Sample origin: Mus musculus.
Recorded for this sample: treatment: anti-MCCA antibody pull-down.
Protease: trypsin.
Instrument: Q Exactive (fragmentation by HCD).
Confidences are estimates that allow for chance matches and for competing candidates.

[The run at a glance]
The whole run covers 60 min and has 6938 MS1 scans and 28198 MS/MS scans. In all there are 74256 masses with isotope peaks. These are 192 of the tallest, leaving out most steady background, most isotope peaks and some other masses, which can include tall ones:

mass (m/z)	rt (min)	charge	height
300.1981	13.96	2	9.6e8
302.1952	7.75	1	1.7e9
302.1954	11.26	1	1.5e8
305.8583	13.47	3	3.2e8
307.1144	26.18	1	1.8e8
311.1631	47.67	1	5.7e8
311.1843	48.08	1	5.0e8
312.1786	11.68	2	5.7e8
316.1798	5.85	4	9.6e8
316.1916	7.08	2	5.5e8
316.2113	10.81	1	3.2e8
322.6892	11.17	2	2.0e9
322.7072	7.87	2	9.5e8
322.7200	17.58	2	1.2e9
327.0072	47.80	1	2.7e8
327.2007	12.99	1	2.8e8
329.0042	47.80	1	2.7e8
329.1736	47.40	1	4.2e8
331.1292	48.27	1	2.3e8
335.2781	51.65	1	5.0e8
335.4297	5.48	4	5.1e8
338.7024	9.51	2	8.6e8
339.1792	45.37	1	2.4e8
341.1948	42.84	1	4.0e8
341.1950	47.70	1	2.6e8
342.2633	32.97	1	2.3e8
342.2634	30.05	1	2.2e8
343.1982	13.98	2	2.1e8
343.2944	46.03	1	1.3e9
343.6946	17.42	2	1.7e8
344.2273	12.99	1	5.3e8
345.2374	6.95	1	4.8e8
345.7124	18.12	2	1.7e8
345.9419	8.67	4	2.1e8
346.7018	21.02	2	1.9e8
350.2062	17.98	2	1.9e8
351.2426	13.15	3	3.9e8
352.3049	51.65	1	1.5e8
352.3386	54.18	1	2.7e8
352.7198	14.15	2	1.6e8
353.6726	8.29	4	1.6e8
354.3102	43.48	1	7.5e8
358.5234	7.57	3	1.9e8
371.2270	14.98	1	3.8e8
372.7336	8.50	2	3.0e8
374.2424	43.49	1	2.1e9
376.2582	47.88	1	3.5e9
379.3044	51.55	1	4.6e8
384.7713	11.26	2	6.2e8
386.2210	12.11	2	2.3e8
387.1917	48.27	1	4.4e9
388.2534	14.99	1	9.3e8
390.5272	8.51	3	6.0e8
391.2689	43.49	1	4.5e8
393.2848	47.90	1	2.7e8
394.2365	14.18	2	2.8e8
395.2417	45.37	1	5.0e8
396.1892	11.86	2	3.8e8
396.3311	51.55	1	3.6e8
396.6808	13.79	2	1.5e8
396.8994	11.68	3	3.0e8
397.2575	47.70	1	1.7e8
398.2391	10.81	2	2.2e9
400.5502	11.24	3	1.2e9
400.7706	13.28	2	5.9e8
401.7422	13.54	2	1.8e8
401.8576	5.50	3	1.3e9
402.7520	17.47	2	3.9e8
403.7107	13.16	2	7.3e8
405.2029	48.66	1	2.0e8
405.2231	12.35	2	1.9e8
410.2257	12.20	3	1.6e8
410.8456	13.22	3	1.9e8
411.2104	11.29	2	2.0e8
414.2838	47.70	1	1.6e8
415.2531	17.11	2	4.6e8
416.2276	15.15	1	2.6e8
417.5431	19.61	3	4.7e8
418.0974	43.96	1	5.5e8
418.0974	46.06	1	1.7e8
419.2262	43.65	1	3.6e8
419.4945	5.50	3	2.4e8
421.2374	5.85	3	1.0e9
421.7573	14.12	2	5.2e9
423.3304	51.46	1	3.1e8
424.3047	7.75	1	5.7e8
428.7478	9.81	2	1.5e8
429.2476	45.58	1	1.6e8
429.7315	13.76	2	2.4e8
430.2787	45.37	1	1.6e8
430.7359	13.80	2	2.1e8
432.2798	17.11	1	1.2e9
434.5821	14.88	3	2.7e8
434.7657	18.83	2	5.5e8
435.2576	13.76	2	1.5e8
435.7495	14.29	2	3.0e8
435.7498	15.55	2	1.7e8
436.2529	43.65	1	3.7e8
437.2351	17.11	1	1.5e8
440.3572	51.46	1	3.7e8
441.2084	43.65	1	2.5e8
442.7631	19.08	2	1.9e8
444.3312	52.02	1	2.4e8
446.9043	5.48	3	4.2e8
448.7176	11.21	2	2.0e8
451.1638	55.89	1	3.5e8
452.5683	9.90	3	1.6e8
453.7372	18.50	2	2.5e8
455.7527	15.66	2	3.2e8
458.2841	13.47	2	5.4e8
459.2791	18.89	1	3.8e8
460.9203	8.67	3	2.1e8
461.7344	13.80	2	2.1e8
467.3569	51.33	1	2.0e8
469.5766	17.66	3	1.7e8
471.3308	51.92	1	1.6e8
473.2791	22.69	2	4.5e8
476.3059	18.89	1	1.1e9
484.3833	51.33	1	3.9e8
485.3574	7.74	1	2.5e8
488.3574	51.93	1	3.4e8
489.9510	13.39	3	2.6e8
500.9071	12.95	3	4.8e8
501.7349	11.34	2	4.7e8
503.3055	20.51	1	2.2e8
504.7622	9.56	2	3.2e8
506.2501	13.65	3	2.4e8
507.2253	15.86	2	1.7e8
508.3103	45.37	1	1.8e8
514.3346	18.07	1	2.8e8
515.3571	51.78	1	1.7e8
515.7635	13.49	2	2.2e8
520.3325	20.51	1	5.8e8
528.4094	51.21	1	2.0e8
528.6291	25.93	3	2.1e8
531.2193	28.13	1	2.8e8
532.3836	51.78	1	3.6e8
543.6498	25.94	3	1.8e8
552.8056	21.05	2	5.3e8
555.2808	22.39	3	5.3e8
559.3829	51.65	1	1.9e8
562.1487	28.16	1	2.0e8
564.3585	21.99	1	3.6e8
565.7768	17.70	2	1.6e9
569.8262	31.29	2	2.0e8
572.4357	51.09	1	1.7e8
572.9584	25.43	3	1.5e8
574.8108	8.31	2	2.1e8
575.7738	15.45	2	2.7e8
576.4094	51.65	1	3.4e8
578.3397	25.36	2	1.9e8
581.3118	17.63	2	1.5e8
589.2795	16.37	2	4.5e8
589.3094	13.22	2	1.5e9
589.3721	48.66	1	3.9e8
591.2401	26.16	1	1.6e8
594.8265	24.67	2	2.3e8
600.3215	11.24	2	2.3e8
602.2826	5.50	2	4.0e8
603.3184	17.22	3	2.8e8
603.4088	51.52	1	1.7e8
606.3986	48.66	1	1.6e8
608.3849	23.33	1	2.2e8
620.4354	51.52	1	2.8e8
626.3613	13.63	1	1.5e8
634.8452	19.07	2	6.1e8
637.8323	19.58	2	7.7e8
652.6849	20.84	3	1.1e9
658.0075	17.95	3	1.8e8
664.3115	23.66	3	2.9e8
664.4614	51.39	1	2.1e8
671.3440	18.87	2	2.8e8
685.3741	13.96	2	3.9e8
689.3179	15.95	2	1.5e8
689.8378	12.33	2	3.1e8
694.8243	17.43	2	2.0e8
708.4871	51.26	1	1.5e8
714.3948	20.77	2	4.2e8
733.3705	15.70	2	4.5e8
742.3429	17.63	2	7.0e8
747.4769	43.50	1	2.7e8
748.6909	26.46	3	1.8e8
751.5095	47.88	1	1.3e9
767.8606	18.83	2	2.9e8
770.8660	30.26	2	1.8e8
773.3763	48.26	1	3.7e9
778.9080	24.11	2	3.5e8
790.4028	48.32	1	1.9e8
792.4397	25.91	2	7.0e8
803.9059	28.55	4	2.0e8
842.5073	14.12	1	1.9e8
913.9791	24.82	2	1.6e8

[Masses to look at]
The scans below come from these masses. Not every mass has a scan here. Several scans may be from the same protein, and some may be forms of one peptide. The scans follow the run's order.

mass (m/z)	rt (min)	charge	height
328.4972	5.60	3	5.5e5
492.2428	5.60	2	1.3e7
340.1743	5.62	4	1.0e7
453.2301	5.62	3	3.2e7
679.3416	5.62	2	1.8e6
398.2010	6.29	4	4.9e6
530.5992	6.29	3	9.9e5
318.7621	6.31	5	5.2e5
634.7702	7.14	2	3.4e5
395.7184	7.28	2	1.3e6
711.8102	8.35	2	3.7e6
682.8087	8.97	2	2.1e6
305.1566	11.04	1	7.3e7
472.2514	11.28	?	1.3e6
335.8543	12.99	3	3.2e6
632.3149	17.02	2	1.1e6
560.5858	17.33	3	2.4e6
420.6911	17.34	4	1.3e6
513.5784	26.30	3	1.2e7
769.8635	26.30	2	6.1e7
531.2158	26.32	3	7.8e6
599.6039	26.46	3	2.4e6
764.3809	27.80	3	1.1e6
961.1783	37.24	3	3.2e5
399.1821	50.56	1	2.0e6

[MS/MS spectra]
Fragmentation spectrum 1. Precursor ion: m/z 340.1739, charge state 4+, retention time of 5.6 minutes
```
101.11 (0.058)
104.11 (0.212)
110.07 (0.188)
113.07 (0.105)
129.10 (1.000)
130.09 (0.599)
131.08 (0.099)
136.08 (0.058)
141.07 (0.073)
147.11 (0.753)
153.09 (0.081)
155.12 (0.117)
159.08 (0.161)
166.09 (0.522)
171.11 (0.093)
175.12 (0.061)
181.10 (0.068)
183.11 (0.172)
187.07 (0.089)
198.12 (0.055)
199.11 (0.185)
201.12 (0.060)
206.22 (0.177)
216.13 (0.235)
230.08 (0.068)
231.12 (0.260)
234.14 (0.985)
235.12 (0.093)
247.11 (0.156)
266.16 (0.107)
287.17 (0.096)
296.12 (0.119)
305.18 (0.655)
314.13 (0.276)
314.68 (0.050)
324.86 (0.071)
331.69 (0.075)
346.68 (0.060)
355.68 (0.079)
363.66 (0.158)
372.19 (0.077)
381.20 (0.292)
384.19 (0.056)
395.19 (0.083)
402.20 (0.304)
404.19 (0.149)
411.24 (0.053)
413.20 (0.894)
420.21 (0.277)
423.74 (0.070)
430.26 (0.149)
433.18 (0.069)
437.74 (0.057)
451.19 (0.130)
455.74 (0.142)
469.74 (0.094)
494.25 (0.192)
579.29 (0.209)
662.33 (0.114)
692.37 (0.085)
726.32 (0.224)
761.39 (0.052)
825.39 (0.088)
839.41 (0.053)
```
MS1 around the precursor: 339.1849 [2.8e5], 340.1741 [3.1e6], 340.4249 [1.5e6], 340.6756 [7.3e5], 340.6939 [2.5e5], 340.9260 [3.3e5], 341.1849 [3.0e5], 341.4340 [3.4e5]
Proposed peptide: VM[+15.9949]KHPTDLDASK
Confidence: 0.99
From: Creatine kinase S-type, mitochondrial (Ckmt2, Q6P8J7)
Fragment matches: {"147.11": "y1", "234.14": "y2", "305.18": "y3", "153.09": "y3++", "420.21": "y4", "247.11": "b2", "355.68": "b6++", "825.39": "b7", "413.20": "b7++", "469.74": "b8++", "129.10": "y1-H2O", "130.09": "y1-NH3", "216.13": "y2-H2O", "287.17": "y3-H2O", "402.20": "y4-H2O", "183.11": "b2-CH4SO", "494.25": "b4-H2O", "346.68": "b6-H2O++", "761.39": "b7-CH4SO", "404.19": "b7-H2O++", "131.08": "internal-AS-CO", "141.07": "internal-AS-H2O", "159.08": "internal-AS", "171.11": "internal-PT-CO", "181.10": "internal-PT-H2O", "187.07": "internal-DA", "199.11": "internal-PT", "235.12": "internal-HP", "266.16": "internal-KH", "296.12": "internal-PTD-H2O", "314.13": "internal-PTD", "451.19": "internal-HPTD", "101.11": "immonium K", "110.07": "immonium H"}

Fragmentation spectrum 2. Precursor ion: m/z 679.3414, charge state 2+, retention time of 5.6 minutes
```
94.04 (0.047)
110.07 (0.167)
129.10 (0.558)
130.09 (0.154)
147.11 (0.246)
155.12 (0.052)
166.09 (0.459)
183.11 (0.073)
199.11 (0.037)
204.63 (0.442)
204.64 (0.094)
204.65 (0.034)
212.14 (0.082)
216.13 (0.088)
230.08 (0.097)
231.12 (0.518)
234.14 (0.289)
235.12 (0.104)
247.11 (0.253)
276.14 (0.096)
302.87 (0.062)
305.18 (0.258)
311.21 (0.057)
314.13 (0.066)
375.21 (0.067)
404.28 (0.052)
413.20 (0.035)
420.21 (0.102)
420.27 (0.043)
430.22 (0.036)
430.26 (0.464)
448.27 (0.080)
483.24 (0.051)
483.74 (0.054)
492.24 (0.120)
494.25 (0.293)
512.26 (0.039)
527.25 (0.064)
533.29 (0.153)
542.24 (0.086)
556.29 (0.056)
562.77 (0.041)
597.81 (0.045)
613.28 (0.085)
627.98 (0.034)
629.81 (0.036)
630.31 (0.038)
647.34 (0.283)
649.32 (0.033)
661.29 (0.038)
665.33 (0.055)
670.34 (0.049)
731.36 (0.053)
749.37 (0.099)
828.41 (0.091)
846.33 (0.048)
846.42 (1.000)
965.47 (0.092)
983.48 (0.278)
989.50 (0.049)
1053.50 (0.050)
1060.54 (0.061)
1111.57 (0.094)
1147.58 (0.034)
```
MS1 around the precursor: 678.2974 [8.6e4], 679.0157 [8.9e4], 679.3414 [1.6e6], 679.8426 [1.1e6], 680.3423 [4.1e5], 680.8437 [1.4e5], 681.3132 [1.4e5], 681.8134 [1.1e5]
Same neutral mass as scan 1, in a different charge state and at about the same time. The peaks in common include that scan's b2, b7++, y1, y2, y3 and y4.
Proposed peptide: VM[+15.9949]KHPTDLDASK
Confidence: 0.99
From: Creatine kinase S-type, mitochondrial (Ckmt2, Q6P8J7)
Fragment matches: {"147.11": "y1", "234.14": "y2", "305.18": "y3", "420.21": "y4", "533.29": "y5", "749.37": "y7", "846.42": "y8", "983.48": "y9", "492.24": "y9++", "1111.57": "y10", "556.29": "y10++", "629.81": "y11++", "247.11": "b2", "375.21": "b3", "512.26": "b4", "413.20": "b7++", "1053.50": "b9", "527.25": "b9++", "562.77": "b10++", "129.10": "y1-H2O", "130.09": "y1-NH3", "216.13": "y2-H2O", "630.31": "y6-H2O", "731.36": "y7-H2O", "828.41": "y8-H2O", "965.47": "y9-H2O", "483.24": "y9-H2O++", "597.81": "y11-CH4SO++", "183.11": "b2-CH4SO", "311.21": "b3-CH4SO", "448.27": "b4-CH4SO", "494.25": "b4-H2O", "989.50": "b9-CH4SO", "1060.54": "b10-CH4SO", "647.34": "precursor-CH4SO++", "670.34": "precursor-H2O++", "199.11": "internal-PT", "235.12": "internal-HP", "276.14": "internal-M[+15.9949]K", "314.13": "internal-PTD", "542.24": "internal-PTDLD", "613.28": "internal-PTDLDA", "110.07": "immonium H", "483.74": "y9-H2O++ isotope"}

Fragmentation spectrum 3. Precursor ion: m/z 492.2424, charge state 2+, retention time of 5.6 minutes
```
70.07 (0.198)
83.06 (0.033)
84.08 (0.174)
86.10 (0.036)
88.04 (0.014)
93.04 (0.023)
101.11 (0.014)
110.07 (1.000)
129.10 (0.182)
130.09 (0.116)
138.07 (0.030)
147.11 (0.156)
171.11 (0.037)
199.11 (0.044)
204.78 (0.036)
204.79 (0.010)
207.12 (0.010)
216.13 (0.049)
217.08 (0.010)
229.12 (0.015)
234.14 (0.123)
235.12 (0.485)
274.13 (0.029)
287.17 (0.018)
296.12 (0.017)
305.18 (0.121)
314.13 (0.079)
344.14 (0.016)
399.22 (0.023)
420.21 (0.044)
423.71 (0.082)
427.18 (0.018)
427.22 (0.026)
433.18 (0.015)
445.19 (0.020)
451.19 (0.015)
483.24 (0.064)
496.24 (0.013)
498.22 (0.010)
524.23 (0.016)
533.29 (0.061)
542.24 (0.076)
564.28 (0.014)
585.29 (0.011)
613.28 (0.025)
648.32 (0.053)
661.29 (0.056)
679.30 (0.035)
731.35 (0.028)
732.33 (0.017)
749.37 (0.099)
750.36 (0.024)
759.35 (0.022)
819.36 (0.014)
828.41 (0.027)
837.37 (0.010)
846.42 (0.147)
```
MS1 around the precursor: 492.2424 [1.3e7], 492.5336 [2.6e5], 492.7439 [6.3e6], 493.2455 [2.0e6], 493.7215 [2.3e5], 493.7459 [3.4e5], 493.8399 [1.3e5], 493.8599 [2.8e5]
Compared with scan 1, the neutral mass is about 374.20 Da lighter. Shared peaks include that scan's y1, y2, y3 and y4. Shifted by that mass: scan 1's b7 to 451.19 (b4 here).
Proposed peptide: HPTDLDASK
Confidence: 0.99
From: Creatine kinase S-type, mitochondrial (Ckmt2, Q6P8J7)
Fragment matches: {"147.11": "y1", "234.14": "y2", "305.18": "y3", "420.21": "y4", "533.29": "y5", "648.32": "y6", "749.37": "y7", "846.42": "y8", "423.71": "y8++", "235.12": "b2", "451.19": "b4", "564.28": "b5", "679.30": "b6", "837.37": "b8", "129.10": "y1-H2O", "130.09": "y1-NH3", "216.13": "y2-H2O", "287.17": "y3-H2O", "731.35": "y7-H2O", "828.41": "y8-H2O", "433.18": "b4-H2O", "661.29": "b6-H2O", "732.33": "b7-H2O", "819.36": "b8-H2O", "207.12": "a2", "483.24": "precursor-H2O++", "171.11": "internal-PT-CO", "199.11": "internal-PT", "217.08": "internal-TD", "229.12": "internal-DL", "296.12": "internal-PTD-H2O", "314.13": "internal-PTD", "344.14": "internal-DLD", "427.22": "internal-PTDL", "445.19": "internal-TDLD", "542.24": "internal-PTDLD", "613.28": "internal-PTDLDA", "70.07": "immonium P", "84.08": "immonium K-NH3", "86.10": "immonium L/I", "88.04": "immonium D", "101.11": "immonium K", "110.07": "immonium H"}

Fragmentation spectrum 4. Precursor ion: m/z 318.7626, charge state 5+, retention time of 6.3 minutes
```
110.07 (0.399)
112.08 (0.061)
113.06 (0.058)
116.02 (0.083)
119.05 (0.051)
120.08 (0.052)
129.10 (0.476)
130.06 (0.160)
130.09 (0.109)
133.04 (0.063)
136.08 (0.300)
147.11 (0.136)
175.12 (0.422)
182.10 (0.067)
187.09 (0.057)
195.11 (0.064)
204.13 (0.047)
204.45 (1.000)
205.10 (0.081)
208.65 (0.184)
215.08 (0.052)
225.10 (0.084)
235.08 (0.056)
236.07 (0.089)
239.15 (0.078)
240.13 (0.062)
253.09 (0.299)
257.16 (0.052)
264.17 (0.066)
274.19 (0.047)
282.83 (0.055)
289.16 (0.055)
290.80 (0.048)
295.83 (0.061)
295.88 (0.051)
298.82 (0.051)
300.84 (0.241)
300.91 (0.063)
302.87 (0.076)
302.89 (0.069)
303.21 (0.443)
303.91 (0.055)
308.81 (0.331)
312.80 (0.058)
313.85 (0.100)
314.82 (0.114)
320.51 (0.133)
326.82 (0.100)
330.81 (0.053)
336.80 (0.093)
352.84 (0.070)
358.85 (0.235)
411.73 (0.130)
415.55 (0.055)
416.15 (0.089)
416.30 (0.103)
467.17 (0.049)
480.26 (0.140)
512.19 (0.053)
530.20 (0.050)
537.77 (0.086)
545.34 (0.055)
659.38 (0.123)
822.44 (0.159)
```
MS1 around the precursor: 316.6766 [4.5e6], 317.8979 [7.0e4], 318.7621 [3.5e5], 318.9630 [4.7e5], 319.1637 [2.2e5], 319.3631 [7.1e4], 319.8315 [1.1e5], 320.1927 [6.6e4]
Proposed peptide: KQC[+57.0215]VDHYNEIKR
Confidence: 0.99
From: NADH dehydrogenase [ubiquinone] 1 alpha subcomplex subunit 10, mitochondrial (Ndufa10, Q99LC3)
Fragment matches: {"175.12": "y1", "303.21": "y2", "416.30": "y3", "208.65": "y3++", "545.34": "y4", "659.38": "y5", "822.44": "y6", "411.73": "y6++", "480.26": "y7++", "320.51": "y7+++", "537.77": "y8++", "358.85": "y8+++", "257.16": "b2", "264.17": "y4-H2O++", "239.15": "b2-H2O", "240.13": "b2-NH3", "120.08": "b2-H2O++", "416.15": "internal-DHY", "512.19": "internal-C[+57.0215]VDH", "530.20": "internal-DHYN", "110.07": "immonium H", "133.04": "immonium C(cam)", "136.08": "immonium Y"}

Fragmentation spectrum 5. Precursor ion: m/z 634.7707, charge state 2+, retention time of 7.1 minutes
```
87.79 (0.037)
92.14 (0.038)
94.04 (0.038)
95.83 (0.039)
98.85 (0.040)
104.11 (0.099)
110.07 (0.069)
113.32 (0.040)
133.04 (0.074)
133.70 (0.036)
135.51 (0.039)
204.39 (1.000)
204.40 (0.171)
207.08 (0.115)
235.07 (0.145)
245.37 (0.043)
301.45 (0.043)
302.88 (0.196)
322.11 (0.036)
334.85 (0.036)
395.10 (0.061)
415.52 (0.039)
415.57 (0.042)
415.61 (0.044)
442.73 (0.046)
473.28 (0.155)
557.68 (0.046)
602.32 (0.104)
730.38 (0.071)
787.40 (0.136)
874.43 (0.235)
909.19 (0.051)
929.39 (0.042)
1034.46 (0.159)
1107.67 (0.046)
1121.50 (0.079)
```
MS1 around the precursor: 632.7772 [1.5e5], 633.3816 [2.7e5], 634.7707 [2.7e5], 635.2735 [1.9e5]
Proposed peptide: M[+15.9949]SC[+57.0215]SGQEANLR
Confidence: 0.99
From: CD5 antigen-like (Cd5l, Q9QWK4)
Fragment matches: {"473.28": "y4", "602.32": "y5", "730.38": "y6", "787.40": "y7", "874.43": "y8", "1034.46": "y9", "1121.50": "y10", "235.07": "b2", "395.10": "b3", "207.08": "a2", "133.04": "immonium C(cam)"}

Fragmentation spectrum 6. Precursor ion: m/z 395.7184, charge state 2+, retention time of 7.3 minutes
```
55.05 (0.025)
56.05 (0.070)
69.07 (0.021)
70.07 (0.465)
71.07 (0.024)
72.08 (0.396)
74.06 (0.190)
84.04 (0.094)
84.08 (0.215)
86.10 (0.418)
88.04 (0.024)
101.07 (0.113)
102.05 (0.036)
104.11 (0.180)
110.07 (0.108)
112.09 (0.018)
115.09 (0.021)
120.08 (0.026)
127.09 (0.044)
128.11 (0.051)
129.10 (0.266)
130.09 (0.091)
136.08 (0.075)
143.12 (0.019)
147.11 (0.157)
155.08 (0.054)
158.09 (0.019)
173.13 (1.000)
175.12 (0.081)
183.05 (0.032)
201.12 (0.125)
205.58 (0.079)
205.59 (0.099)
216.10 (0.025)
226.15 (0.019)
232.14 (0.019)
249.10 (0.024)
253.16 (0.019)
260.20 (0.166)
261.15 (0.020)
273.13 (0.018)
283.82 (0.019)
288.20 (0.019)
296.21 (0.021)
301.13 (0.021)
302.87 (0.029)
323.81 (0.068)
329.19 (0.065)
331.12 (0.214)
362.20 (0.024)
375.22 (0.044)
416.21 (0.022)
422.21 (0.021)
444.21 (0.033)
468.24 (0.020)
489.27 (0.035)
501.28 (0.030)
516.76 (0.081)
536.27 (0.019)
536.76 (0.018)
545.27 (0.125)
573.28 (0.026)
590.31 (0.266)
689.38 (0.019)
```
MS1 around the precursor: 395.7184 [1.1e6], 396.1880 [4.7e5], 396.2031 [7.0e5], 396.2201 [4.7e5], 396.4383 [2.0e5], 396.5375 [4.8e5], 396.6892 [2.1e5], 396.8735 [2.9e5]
Proposed peptide: TVTNN[+0.9840]LK
Confidence: 0.99
From: Tropomyosin alpha-1 chain (Tpm1, P58771)
Fragment matches: {"147.11": "y1", "260.20": "y2", "375.22": "y3", "489.27": "y4", "590.31": "y5", "689.38": "y6", "201.12": "b2", "416.21": "b4", "129.10": "y1-H2O", "130.09": "y1-NH3", "573.28": "y5-NH3", "74.06": "a1", "173.13": "a2", "216.10": "internal-TN", "331.12": "internal-TNN[+0.9840]", "444.21": "internal-TNN[+0.9840]L", "72.08": "immonium V", "84.08": "immonium K-NH3", "86.10": "immonium L/I"}

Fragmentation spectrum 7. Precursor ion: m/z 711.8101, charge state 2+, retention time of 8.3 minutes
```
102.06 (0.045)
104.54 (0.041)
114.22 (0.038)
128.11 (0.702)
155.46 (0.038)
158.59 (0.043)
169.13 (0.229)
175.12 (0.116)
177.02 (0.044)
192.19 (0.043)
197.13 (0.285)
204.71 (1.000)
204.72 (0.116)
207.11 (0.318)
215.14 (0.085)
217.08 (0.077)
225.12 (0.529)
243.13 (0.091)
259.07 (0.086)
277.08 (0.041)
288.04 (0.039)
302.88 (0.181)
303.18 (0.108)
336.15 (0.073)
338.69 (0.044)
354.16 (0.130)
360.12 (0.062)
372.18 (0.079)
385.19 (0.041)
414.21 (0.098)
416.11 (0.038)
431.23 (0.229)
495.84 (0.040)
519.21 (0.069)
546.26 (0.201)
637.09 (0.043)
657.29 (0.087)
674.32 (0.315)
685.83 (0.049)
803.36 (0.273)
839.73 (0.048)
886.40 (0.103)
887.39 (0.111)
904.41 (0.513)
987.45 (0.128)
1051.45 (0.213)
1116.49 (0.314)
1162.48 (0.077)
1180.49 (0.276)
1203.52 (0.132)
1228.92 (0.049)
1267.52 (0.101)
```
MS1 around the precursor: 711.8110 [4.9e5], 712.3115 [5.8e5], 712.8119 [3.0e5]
Proposed peptide: [+42.0106]-LSEM[+15.9949]TEQDQQR
Confidence: 0.85
From: Creatine kinase S-type, mitochondrial (Ckmt2, Q6P8J7)
Fragment matches: {"175.12": "y1", "303.18": "y2", "431.23": "y3", "546.26": "y4", "674.32": "y5", "803.36": "y6", "904.41": "y7", "1051.45": "y8", "1180.49": "y9", "1267.52": "y10", "243.13": "b2", "372.18": "b3", "519.21": "b4", "414.21": "y3-NH3", "657.29": "y5-NH3", "886.40": "y7-H2O", "987.45": "y8-CH4SO", "1116.49": "y9-CH4SO", "1162.48": "y9-H2O", "1203.52": "y10-CH4SO", "225.12": "b2-H2O", "354.16": "b3-H2O", "128.11": "a1", "215.14": "a2", "217.08": "internal-SE", "259.07": "internal-EM[+15.9949]-H2O", "277.08": "internal-EM[+15.9949]", "102.06": "immonium E"}

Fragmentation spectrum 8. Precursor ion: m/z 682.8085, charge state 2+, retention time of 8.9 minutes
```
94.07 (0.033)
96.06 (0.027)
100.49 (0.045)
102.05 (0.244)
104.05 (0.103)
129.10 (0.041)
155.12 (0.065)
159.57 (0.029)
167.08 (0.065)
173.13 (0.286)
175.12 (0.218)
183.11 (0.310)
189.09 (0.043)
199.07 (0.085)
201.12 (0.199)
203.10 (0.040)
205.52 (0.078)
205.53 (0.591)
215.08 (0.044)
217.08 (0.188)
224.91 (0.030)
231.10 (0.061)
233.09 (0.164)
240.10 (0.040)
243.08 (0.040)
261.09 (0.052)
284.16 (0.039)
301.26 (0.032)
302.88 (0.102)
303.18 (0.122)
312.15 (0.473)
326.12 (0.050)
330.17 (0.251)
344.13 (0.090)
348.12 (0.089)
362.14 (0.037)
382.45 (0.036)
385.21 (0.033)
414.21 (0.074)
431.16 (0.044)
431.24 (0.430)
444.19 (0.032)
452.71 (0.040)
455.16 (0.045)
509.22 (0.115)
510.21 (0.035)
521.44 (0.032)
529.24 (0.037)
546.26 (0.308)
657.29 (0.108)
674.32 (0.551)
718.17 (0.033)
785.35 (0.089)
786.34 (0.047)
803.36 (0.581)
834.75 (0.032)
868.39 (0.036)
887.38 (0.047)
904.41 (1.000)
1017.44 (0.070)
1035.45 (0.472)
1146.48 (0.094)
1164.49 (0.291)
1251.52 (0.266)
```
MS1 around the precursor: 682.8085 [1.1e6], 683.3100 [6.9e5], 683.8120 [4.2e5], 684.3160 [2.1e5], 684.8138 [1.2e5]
Against scan 7, this peptide measures about 58.00 Da lighter. The peaks in common include scan 7's y1, y2, y3, y4, y5, y6 and y7.
Proposed peptide: LSEMTEQDQQR
Confidence: 0.99
From: Creatine kinase S-type, mitochondrial (Ckmt2, Q6P8J7)
Fragment matches: {"175.12": "y1", "303.18": "y2", "431.24": "y3", "546.26": "y4", "674.32": "y5", "803.36": "y6", "904.41": "y7", "452.71": "y7++", "1035.45": "y8", "1164.49": "y9", "1251.52": "y10", "201.12": "b2", "330.17": "b3", "414.21": "y3-NH3", "529.24": "y4-NH3", "657.29": "y5-NH3", "785.35": "y6-H2O", "786.34": "y6-NH3", "887.38": "y7-NH3", "444.19": "y7-NH3++", "1017.44": "y8-H2O", "509.22": "y8-H2O++", "1146.48": "y9-H2O", "183.11": "b2-H2O", "312.15": "b3-H2O", "173.13": "a2", "189.09": "internal-SE-CO", "199.07": "internal-SE-H2O", "203.10": "internal-TE-CO", "215.08": "internal-MT-H2O", "217.08": "internal-SE", "231.10": "internal-TE", "233.09": "internal-MT", "243.08": "internal-EM-H2O", "261.09": "internal-EM", "344.13": "internal-EMT-H2O", "348.12": "internal-SEM", "362.14": "internal-EMT", "102.05": "immonium E", "104.05": "immonium M"}

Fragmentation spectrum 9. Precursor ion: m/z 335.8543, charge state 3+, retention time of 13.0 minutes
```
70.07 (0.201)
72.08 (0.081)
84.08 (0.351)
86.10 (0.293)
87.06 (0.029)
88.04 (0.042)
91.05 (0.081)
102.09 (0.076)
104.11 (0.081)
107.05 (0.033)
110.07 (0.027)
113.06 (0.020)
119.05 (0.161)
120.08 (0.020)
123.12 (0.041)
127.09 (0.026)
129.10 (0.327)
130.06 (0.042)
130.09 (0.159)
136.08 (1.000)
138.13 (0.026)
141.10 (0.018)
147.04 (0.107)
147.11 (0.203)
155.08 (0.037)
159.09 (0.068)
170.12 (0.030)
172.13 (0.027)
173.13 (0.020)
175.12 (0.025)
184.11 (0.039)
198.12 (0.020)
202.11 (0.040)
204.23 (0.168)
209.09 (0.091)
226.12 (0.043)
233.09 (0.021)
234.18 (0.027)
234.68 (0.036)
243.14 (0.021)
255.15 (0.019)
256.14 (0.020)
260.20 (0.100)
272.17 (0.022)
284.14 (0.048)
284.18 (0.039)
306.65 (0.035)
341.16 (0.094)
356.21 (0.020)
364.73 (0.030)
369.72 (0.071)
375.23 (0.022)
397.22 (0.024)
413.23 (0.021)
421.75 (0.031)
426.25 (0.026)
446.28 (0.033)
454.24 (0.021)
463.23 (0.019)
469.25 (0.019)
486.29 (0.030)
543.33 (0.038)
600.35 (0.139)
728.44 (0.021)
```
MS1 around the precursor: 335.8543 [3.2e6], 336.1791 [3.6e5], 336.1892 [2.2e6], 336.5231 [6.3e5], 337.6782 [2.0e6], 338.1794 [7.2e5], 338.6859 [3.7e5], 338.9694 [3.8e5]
Proposed peptide: YNKGPWLK
Confidence: 0.99
From: NADH dehydrogenase [ubiquinone] 1 alpha subcomplex subunit 10, mitochondrial (Ndufa10, Q99LC3)
Fragment matches: {"147.11": "y1", "260.20": "y2", "446.28": "y3", "543.33": "y4", "600.35": "y5", "728.44": "y6", "364.73": "y6++", "421.75": "y7++", "463.23": "b4", "129.10": "y1-H2O", "130.09": "y1-NH3", "356.21": "y6-NH3++", "413.23": "y7-NH3++", "127.09": "internal-GP-CO", "155.08": "internal-GP", "243.14": "internal-NK", "256.14": "internal-PW-CO", "284.14": "internal-PW", "341.16": "internal-GPW", "397.22": "internal-PWL", "454.24": "internal-GPWL", "469.25": "internal-KGPW", "70.07": "immonium P", "84.08": "immonium K-NH3", "86.10": "immonium L/I", "87.06": "immonium N", "136.08": "immonium Y", "159.09": "immonium W"}

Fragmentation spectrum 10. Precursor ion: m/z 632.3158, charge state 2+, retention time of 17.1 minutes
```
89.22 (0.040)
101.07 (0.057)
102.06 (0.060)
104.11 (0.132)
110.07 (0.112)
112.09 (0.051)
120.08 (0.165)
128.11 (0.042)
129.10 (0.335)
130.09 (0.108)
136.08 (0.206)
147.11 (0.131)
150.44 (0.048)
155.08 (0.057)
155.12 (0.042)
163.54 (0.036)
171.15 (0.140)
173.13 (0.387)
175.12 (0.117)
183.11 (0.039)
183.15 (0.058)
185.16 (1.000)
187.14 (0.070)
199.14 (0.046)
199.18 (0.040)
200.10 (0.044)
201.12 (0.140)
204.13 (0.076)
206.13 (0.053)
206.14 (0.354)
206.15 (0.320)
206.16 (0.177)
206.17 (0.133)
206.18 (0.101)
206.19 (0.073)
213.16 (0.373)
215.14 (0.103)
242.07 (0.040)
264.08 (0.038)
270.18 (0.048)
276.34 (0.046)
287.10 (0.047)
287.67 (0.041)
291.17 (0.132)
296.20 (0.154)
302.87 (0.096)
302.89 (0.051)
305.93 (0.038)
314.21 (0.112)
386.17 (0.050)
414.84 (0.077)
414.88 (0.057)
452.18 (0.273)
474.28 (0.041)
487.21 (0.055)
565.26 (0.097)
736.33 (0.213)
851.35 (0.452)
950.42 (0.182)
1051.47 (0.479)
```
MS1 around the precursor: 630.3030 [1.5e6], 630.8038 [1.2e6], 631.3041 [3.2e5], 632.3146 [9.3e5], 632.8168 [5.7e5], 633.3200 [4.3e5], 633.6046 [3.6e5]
Proposed peptide: VITVDGN[+0.9840]IC[+57.0215]SGK
Confidence: 0.50
From: NADH dehydrogenase [ubiquinone] 1 alpha subcomplex subunit 10, mitochondrial (Ndufa10, Q99LC3), if the peptide is right
Fragment matches: {"147.11": "y1", "204.13": "y2", "291.17": "y3", "736.33": "y7", "851.35": "y8", "950.42": "y9", "1051.47": "y10", "213.16": "b2", "314.21": "b3", "129.10": "y1-H2O", "130.09": "y1-NH3", "296.20": "b3-H2O", "185.16": "a2", "173.13": "internal-TV-CO", "183.11": "internal-TV-H2O", "187.14": "internal-IT-CO", "201.12": "internal-TV", "215.14": "internal-IT"}

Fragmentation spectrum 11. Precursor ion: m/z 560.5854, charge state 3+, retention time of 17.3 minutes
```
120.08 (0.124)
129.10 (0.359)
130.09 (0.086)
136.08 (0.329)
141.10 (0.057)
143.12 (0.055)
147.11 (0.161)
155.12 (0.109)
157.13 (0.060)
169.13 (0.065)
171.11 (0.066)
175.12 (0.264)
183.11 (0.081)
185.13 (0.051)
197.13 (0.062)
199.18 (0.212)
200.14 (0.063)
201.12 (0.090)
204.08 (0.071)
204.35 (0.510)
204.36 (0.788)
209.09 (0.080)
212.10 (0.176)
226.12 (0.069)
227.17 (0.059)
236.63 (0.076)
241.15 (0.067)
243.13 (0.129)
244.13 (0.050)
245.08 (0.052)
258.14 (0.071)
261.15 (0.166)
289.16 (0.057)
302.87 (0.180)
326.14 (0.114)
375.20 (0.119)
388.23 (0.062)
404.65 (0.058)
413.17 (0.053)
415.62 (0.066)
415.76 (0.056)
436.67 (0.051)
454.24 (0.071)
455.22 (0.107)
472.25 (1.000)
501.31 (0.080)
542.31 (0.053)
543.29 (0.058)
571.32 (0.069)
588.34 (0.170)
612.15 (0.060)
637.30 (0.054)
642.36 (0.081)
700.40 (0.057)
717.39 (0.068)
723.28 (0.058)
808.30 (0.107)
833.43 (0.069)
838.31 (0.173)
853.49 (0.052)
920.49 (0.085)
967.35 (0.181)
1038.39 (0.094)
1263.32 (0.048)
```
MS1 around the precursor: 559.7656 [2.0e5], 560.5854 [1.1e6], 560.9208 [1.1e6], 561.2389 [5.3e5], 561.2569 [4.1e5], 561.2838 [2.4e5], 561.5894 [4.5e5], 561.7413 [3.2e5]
Proposed peptide: LIASVADDEAAVPNNK, carrying an iron(III) ion in place of three protons (+52.911 Da) at an undetermined site
Confidence: 0.90
From: L-lactate dehydrogenase B chain (Ldhb, P16125)
Fragment matches: {"147.11": "y1", "261.15": "y2", "375.20": "y3", "472.25": "y4", "236.63": "y4++", "571.32": "y5", "642.36": "y6", "227.17": "b2", "723.28": "b7", "838.31": "b8", "967.35": "b9", "1038.39": "b10", "129.10": "y1-H2O", "130.09": "y1-NH3", "244.13": "y2-NH3", "454.24": "y4-H2O", "455.22": "y4-NH3", "199.18": "a2", "258.14": "internal-ASV", "326.14": "internal-PNN"}

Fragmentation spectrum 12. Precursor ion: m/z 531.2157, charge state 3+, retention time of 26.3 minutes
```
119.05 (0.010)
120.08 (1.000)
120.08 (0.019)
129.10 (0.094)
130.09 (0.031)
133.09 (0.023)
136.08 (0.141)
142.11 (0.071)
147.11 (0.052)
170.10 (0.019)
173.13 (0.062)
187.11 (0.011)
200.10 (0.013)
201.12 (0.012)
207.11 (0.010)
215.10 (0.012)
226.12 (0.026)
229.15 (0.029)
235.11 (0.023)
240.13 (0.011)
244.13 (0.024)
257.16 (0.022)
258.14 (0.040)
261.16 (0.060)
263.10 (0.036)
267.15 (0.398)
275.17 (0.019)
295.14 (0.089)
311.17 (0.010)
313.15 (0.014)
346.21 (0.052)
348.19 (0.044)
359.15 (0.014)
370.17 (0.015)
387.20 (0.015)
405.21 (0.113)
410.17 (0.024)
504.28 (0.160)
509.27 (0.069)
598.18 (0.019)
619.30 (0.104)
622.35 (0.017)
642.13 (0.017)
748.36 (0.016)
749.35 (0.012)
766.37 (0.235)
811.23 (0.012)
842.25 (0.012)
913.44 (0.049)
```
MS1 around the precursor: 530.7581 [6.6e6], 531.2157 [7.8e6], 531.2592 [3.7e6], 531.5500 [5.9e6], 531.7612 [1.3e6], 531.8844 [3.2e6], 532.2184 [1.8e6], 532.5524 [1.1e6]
Proposed peptide: SIDDLEDELYAQK and an iron(III) ion in place of three protons (+52.911 Da), position not fixed by the fragments
Confidence: 0.40
From: Tropomyosin alpha-1 chain (Tpm1, P58771), if the peptide is right
Fragment matches: {"147.11": "y1", "275.17": "y2", "346.21": "y3", "509.27": "y4", "622.35": "y5", "201.12": "b2", "129.10": "y1-H2O", "130.09": "y1-NH3", "257.16": "y2-H2O", "258.14": "y2-NH3", "173.13": "a2", "136.08": "immonium Y"}

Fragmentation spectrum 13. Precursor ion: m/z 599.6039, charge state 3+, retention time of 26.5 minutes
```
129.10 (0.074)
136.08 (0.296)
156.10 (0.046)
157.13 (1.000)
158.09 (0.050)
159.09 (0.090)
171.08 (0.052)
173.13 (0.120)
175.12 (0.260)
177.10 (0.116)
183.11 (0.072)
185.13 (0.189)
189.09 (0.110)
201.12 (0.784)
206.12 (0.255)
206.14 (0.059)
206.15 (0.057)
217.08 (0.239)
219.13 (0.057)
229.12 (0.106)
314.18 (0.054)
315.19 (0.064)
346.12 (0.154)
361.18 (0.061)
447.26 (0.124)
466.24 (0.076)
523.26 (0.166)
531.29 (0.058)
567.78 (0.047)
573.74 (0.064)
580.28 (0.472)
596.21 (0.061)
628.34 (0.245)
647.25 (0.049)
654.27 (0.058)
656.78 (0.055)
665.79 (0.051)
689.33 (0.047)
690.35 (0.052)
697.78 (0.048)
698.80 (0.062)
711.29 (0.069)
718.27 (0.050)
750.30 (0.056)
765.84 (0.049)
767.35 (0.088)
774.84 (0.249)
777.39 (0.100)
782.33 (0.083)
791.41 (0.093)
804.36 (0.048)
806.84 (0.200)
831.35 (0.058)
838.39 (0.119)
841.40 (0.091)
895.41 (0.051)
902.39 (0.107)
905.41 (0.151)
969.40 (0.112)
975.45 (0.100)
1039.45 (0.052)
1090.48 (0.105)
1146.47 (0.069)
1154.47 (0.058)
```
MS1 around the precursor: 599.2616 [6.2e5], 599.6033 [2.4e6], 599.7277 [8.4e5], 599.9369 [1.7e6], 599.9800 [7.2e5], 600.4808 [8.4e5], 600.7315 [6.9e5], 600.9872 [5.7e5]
Proposed peptide: AISEELDHALNDM[+15.9949]TSI and a sodium ion in place of a proton (+21.982 Da), position not fixed by the fragments
Confidence: 0.90
From: Tropomyosin alpha-1 chain (Tpm1, P58771)
Fragment matches: {"219.13": "y2", "718.27": "y6", "831.35": "y7", "902.39": "y8", "1039.45": "y9", "1154.47": "y10", "698.80": "y12++", "806.84": "y14++", "185.13": "b2", "895.41": "b8", "665.79": "b12++", "201.12": "y2-H2O", "654.27": "y6-CH4SO", "767.35": "y7-CH4SO", "838.39": "y8-CH4SO", "975.45": "y9-CH4SO", "1090.48": "y10-CH4SO", "774.84": "y14-CH4SO++", "157.13": "a2", "346.12": "internal-SEE"}

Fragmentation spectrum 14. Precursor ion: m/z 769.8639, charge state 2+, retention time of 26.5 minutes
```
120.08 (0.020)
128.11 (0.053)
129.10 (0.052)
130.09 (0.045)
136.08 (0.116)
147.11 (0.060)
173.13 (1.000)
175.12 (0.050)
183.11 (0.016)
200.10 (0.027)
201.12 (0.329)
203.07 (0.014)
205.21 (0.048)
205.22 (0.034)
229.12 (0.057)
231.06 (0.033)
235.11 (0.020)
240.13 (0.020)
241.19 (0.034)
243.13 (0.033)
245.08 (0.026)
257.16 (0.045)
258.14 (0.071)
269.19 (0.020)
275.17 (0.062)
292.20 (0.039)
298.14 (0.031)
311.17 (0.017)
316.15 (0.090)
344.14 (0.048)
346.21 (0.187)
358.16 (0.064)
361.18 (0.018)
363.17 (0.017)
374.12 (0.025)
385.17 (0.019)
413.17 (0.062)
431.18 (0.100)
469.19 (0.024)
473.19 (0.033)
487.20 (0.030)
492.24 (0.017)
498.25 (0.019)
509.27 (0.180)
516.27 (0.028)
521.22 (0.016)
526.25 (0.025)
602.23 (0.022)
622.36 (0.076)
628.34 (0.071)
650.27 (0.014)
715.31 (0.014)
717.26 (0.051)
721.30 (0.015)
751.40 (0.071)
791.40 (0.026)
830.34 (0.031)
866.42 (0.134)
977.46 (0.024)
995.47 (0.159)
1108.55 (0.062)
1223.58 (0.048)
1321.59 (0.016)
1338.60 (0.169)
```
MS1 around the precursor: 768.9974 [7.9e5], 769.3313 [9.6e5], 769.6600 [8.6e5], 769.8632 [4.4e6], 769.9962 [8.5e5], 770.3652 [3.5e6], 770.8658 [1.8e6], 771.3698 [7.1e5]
Proposed peptide: SIDDLEDELYAQK
Confidence: 0.99
From: Tropomyosin alpha-1 chain (Tpm1, P58771)
Fragment matches: {"147.11": "y1", "275.17": "y2", "346.21": "y3", "509.27": "y4", "622.36": "y5", "751.40": "y6", "866.42": "y7", "995.47": "y8", "1108.55": "y9", "1223.58": "y10", "1338.60": "y11", "201.12": "b2", "316.15": "b3", "431.18": "b4", "129.10": "y1-H2O", "130.09": "y1-NH3", "257.16": "y2-H2O", "258.14": "y2-NH3", "492.24": "y4-NH3", "977.46": "y8-H2O", "1321.59": "y11-NH3", "183.11": "b2-H2O", "298.14": "b3-H2O", "413.17": "b4-H2O", "526.25": "b5-H2O", "173.13": "a2", "200.10": "internal-AQ", "203.07": "internal-DD-CO", "229.12": "internal-ID", "231.06": "internal-DD", "235.11": "internal-YA", "243.13": "internal-LE", "245.08": "internal-ED", "344.14": "internal-IDD", "358.16": "internal-DLE", "363.17": "internal-YAQ", "374.12": "internal-EDE", "473.19": "internal-DDLE", "487.20": "internal-LEDE", "521.22": "internal-DELY", "136.08": "immonium Y"}

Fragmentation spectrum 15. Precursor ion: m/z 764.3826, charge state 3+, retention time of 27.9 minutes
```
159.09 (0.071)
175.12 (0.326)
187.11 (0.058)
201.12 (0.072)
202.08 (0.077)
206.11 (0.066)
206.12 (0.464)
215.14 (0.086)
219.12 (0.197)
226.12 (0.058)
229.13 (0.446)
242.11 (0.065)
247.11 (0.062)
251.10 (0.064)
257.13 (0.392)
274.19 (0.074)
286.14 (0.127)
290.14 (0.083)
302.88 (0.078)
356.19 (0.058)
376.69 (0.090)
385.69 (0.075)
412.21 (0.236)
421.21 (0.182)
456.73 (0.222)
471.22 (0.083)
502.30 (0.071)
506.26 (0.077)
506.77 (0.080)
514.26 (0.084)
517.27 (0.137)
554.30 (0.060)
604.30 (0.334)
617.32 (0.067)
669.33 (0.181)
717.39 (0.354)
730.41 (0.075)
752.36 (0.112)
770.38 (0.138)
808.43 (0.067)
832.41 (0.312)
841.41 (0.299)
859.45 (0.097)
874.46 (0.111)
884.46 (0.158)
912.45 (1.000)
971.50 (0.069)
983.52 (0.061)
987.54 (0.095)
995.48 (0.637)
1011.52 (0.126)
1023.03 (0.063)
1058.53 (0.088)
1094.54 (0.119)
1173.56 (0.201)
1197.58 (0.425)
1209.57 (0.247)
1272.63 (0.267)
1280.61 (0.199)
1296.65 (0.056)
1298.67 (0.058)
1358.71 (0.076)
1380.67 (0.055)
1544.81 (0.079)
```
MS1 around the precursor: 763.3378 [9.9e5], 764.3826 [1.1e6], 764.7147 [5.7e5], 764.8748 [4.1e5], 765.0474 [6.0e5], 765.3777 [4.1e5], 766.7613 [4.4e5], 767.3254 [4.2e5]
Proposed peptide: [+26.0157]-RGTGGVDTAAVADVYDISNIDR
Confidence: 0.60
From: Creatine kinase S-type, mitochondrial (Ckmt2, Q6P8J7), if the peptide is right
Fragment matches: {"175.12": "y1", "290.14": "y2", "517.27": "y4", "604.30": "y5", "717.39": "y6", "832.41": "y7", "995.48": "y8", "1094.54": "y9", "1209.57": "y10", "1280.61": "y11", "554.30": "b6", "669.33": "b7", "770.38": "b8", "385.69": "b8++", "841.41": "b9", "421.21": "b9++", "912.45": "b10", "456.73": "b10++", "1011.52": "b11", "506.26": "b11++", "1197.58": "b13", "1296.65": "b14", "219.12": "b5-H2O++", "752.36": "b8-H2O", "376.69": "b8-H2O++", "412.21": "b9-H2O++", "884.46": "a10", "201.12": "internal-IS", "202.08": "internal-SN", "286.14": "internal-VAD", "506.77": "b11++ isotope"}

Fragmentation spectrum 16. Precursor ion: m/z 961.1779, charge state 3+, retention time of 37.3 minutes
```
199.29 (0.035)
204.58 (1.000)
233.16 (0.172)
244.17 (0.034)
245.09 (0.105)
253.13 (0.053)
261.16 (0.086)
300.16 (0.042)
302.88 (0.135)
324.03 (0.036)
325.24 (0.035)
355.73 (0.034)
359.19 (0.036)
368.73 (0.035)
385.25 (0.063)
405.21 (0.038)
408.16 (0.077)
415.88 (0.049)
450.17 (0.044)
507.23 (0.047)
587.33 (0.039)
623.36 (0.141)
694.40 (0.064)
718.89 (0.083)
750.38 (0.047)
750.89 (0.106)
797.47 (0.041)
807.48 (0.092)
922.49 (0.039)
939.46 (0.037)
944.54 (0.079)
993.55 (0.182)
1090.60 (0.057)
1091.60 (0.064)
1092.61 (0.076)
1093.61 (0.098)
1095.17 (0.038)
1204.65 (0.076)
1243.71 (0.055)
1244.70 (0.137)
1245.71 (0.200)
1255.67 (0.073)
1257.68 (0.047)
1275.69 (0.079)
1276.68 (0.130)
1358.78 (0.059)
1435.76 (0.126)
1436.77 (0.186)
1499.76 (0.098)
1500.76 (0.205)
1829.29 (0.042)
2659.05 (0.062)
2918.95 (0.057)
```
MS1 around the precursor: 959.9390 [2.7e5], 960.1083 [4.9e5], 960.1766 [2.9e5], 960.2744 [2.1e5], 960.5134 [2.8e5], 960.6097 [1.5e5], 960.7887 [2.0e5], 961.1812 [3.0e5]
Proposed peptide: FLIGAYSGLTSGLVPM[+15.9949]YVGEIAPTHLR with an M+3 precursor
Confidence: 0.85
From: Solute carrier family 2, facilitated glucose transporter member 4 (Slc2a4, P14142)
Fragment matches: {"623.36": "y5", "694.40": "y6", "807.48": "y7", "993.55": "y9", "1092.61": "y10", "1255.67": "y11", "1499.76": "y13", "750.38": "y13++", "261.16": "b2", "922.49": "b9", "1435.76": "y13-CH4SO", "233.16": "a2", "300.16": "internal-GEI", "359.19": "internal-SGLT", "405.21": "internal-IGAY", "408.16": "internal-PM[+15.9949]Y", "507.23": "internal-VPM[+15.9949]Y", "750.89": "y13++ isotope", "1093.61": "y10 isotope", "1436.77": "y13-CH4SO isotope", "1500.76": "y13 isotope"}

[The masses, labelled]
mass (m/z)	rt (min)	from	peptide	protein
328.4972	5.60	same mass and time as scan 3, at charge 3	HPTDLDASK	Ckmt2
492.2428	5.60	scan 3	HPTDLDASK	Ckmt2
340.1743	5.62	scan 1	VM[+15.9949]KHPTDLDASK	Ckmt2
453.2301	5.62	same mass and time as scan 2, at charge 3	VM[+15.9949]KHPTDLDASK	Ckmt2
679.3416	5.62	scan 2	VM[+15.9949]KHPTDLDASK	Ckmt2
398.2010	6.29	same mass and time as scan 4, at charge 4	KQC[+57.0215]VDHYNEIKR	Ndufa10
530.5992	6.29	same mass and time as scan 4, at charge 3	KQC[+57.0215]VDHYNEIKR	Ndufa10
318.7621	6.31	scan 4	KQC[+57.0215]VDHYNEIKR	Ndufa10
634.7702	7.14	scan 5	M[+15.9949]SC[+57.0215]SGQEANLR	Cd5l
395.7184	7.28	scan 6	TVTNN[+0.9840]LK	Tpm1
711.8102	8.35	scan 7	[+42.0106]-LSEM[+15.9949]TEQDQQR	Ckmt2
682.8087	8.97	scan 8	LSEMTEQDQQR	Ckmt2
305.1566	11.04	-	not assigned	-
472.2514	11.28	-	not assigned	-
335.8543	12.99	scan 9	YNKGPWLK	Ndufa10
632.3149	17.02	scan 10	VITVDGN[+0.9840]IC[+57.0215]SGK (only a guess)	Ndufa10, if the peptide is right
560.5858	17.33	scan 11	LIASVADDEAAVPNNK with an iron(III) ion in place of three protons (+52.911 Da); the site is not settled	Ldhb
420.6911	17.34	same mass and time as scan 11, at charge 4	LIASVADDEAAVPNNK plus an iron(III) ion in place of three protons (+52.911 Da), site not determined	Ldhb
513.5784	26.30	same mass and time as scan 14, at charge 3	SIDDLEDELYAQK	Tpm1
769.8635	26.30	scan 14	SIDDLEDELYAQK	Tpm1
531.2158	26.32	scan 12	SIDDLEDELYAQK + an iron(III) ion in place of three protons (+52.911 Da) (site open) (only a guess)	Tpm1, if the peptide is right
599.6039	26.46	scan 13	AISEELDHALNDM[+15.9949]TSI + a sodium ion in place of a proton (+21.982 Da) (site open)	Tpm1
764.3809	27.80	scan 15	[+26.0157]-RGTGGVDTAAVADVYDISNIDR (uncertain)	Ckmt2, if the peptide is right
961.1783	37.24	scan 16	FLIGAYSGLTSGLVPM[+15.9949]YVGEIAPTHLR with an M+3 precursor	Slc2a4
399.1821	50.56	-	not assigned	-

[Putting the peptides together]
- Scans 1, 2, 3, 7 and 8: 3 peptides of Creatine kinase S-type, mitochondrial (Ckmt2, Q6P8J7). These scans cover residues 138-149 and 210-220 of its 419 residues. Scan 15 may belong here too.
- Scans 4 and 9: 2 peptides of NADH dehydrogenase [ubiquinone] 1 alpha subcomplex subunit 10, mitochondrial (Ndufa10, Q99LC3). These scans cover residues 181-192 and 278-285 of its 355 residues. Scan 10 may belong here too.
- Scans 6, 13 and 14: 3 peptides of Tropomyosin alpha-1 chain (Tpm1, P58771). These scans cover residues 199-205, 252-264 and 269-284 of its 284 residues. Scan 12 may belong here too.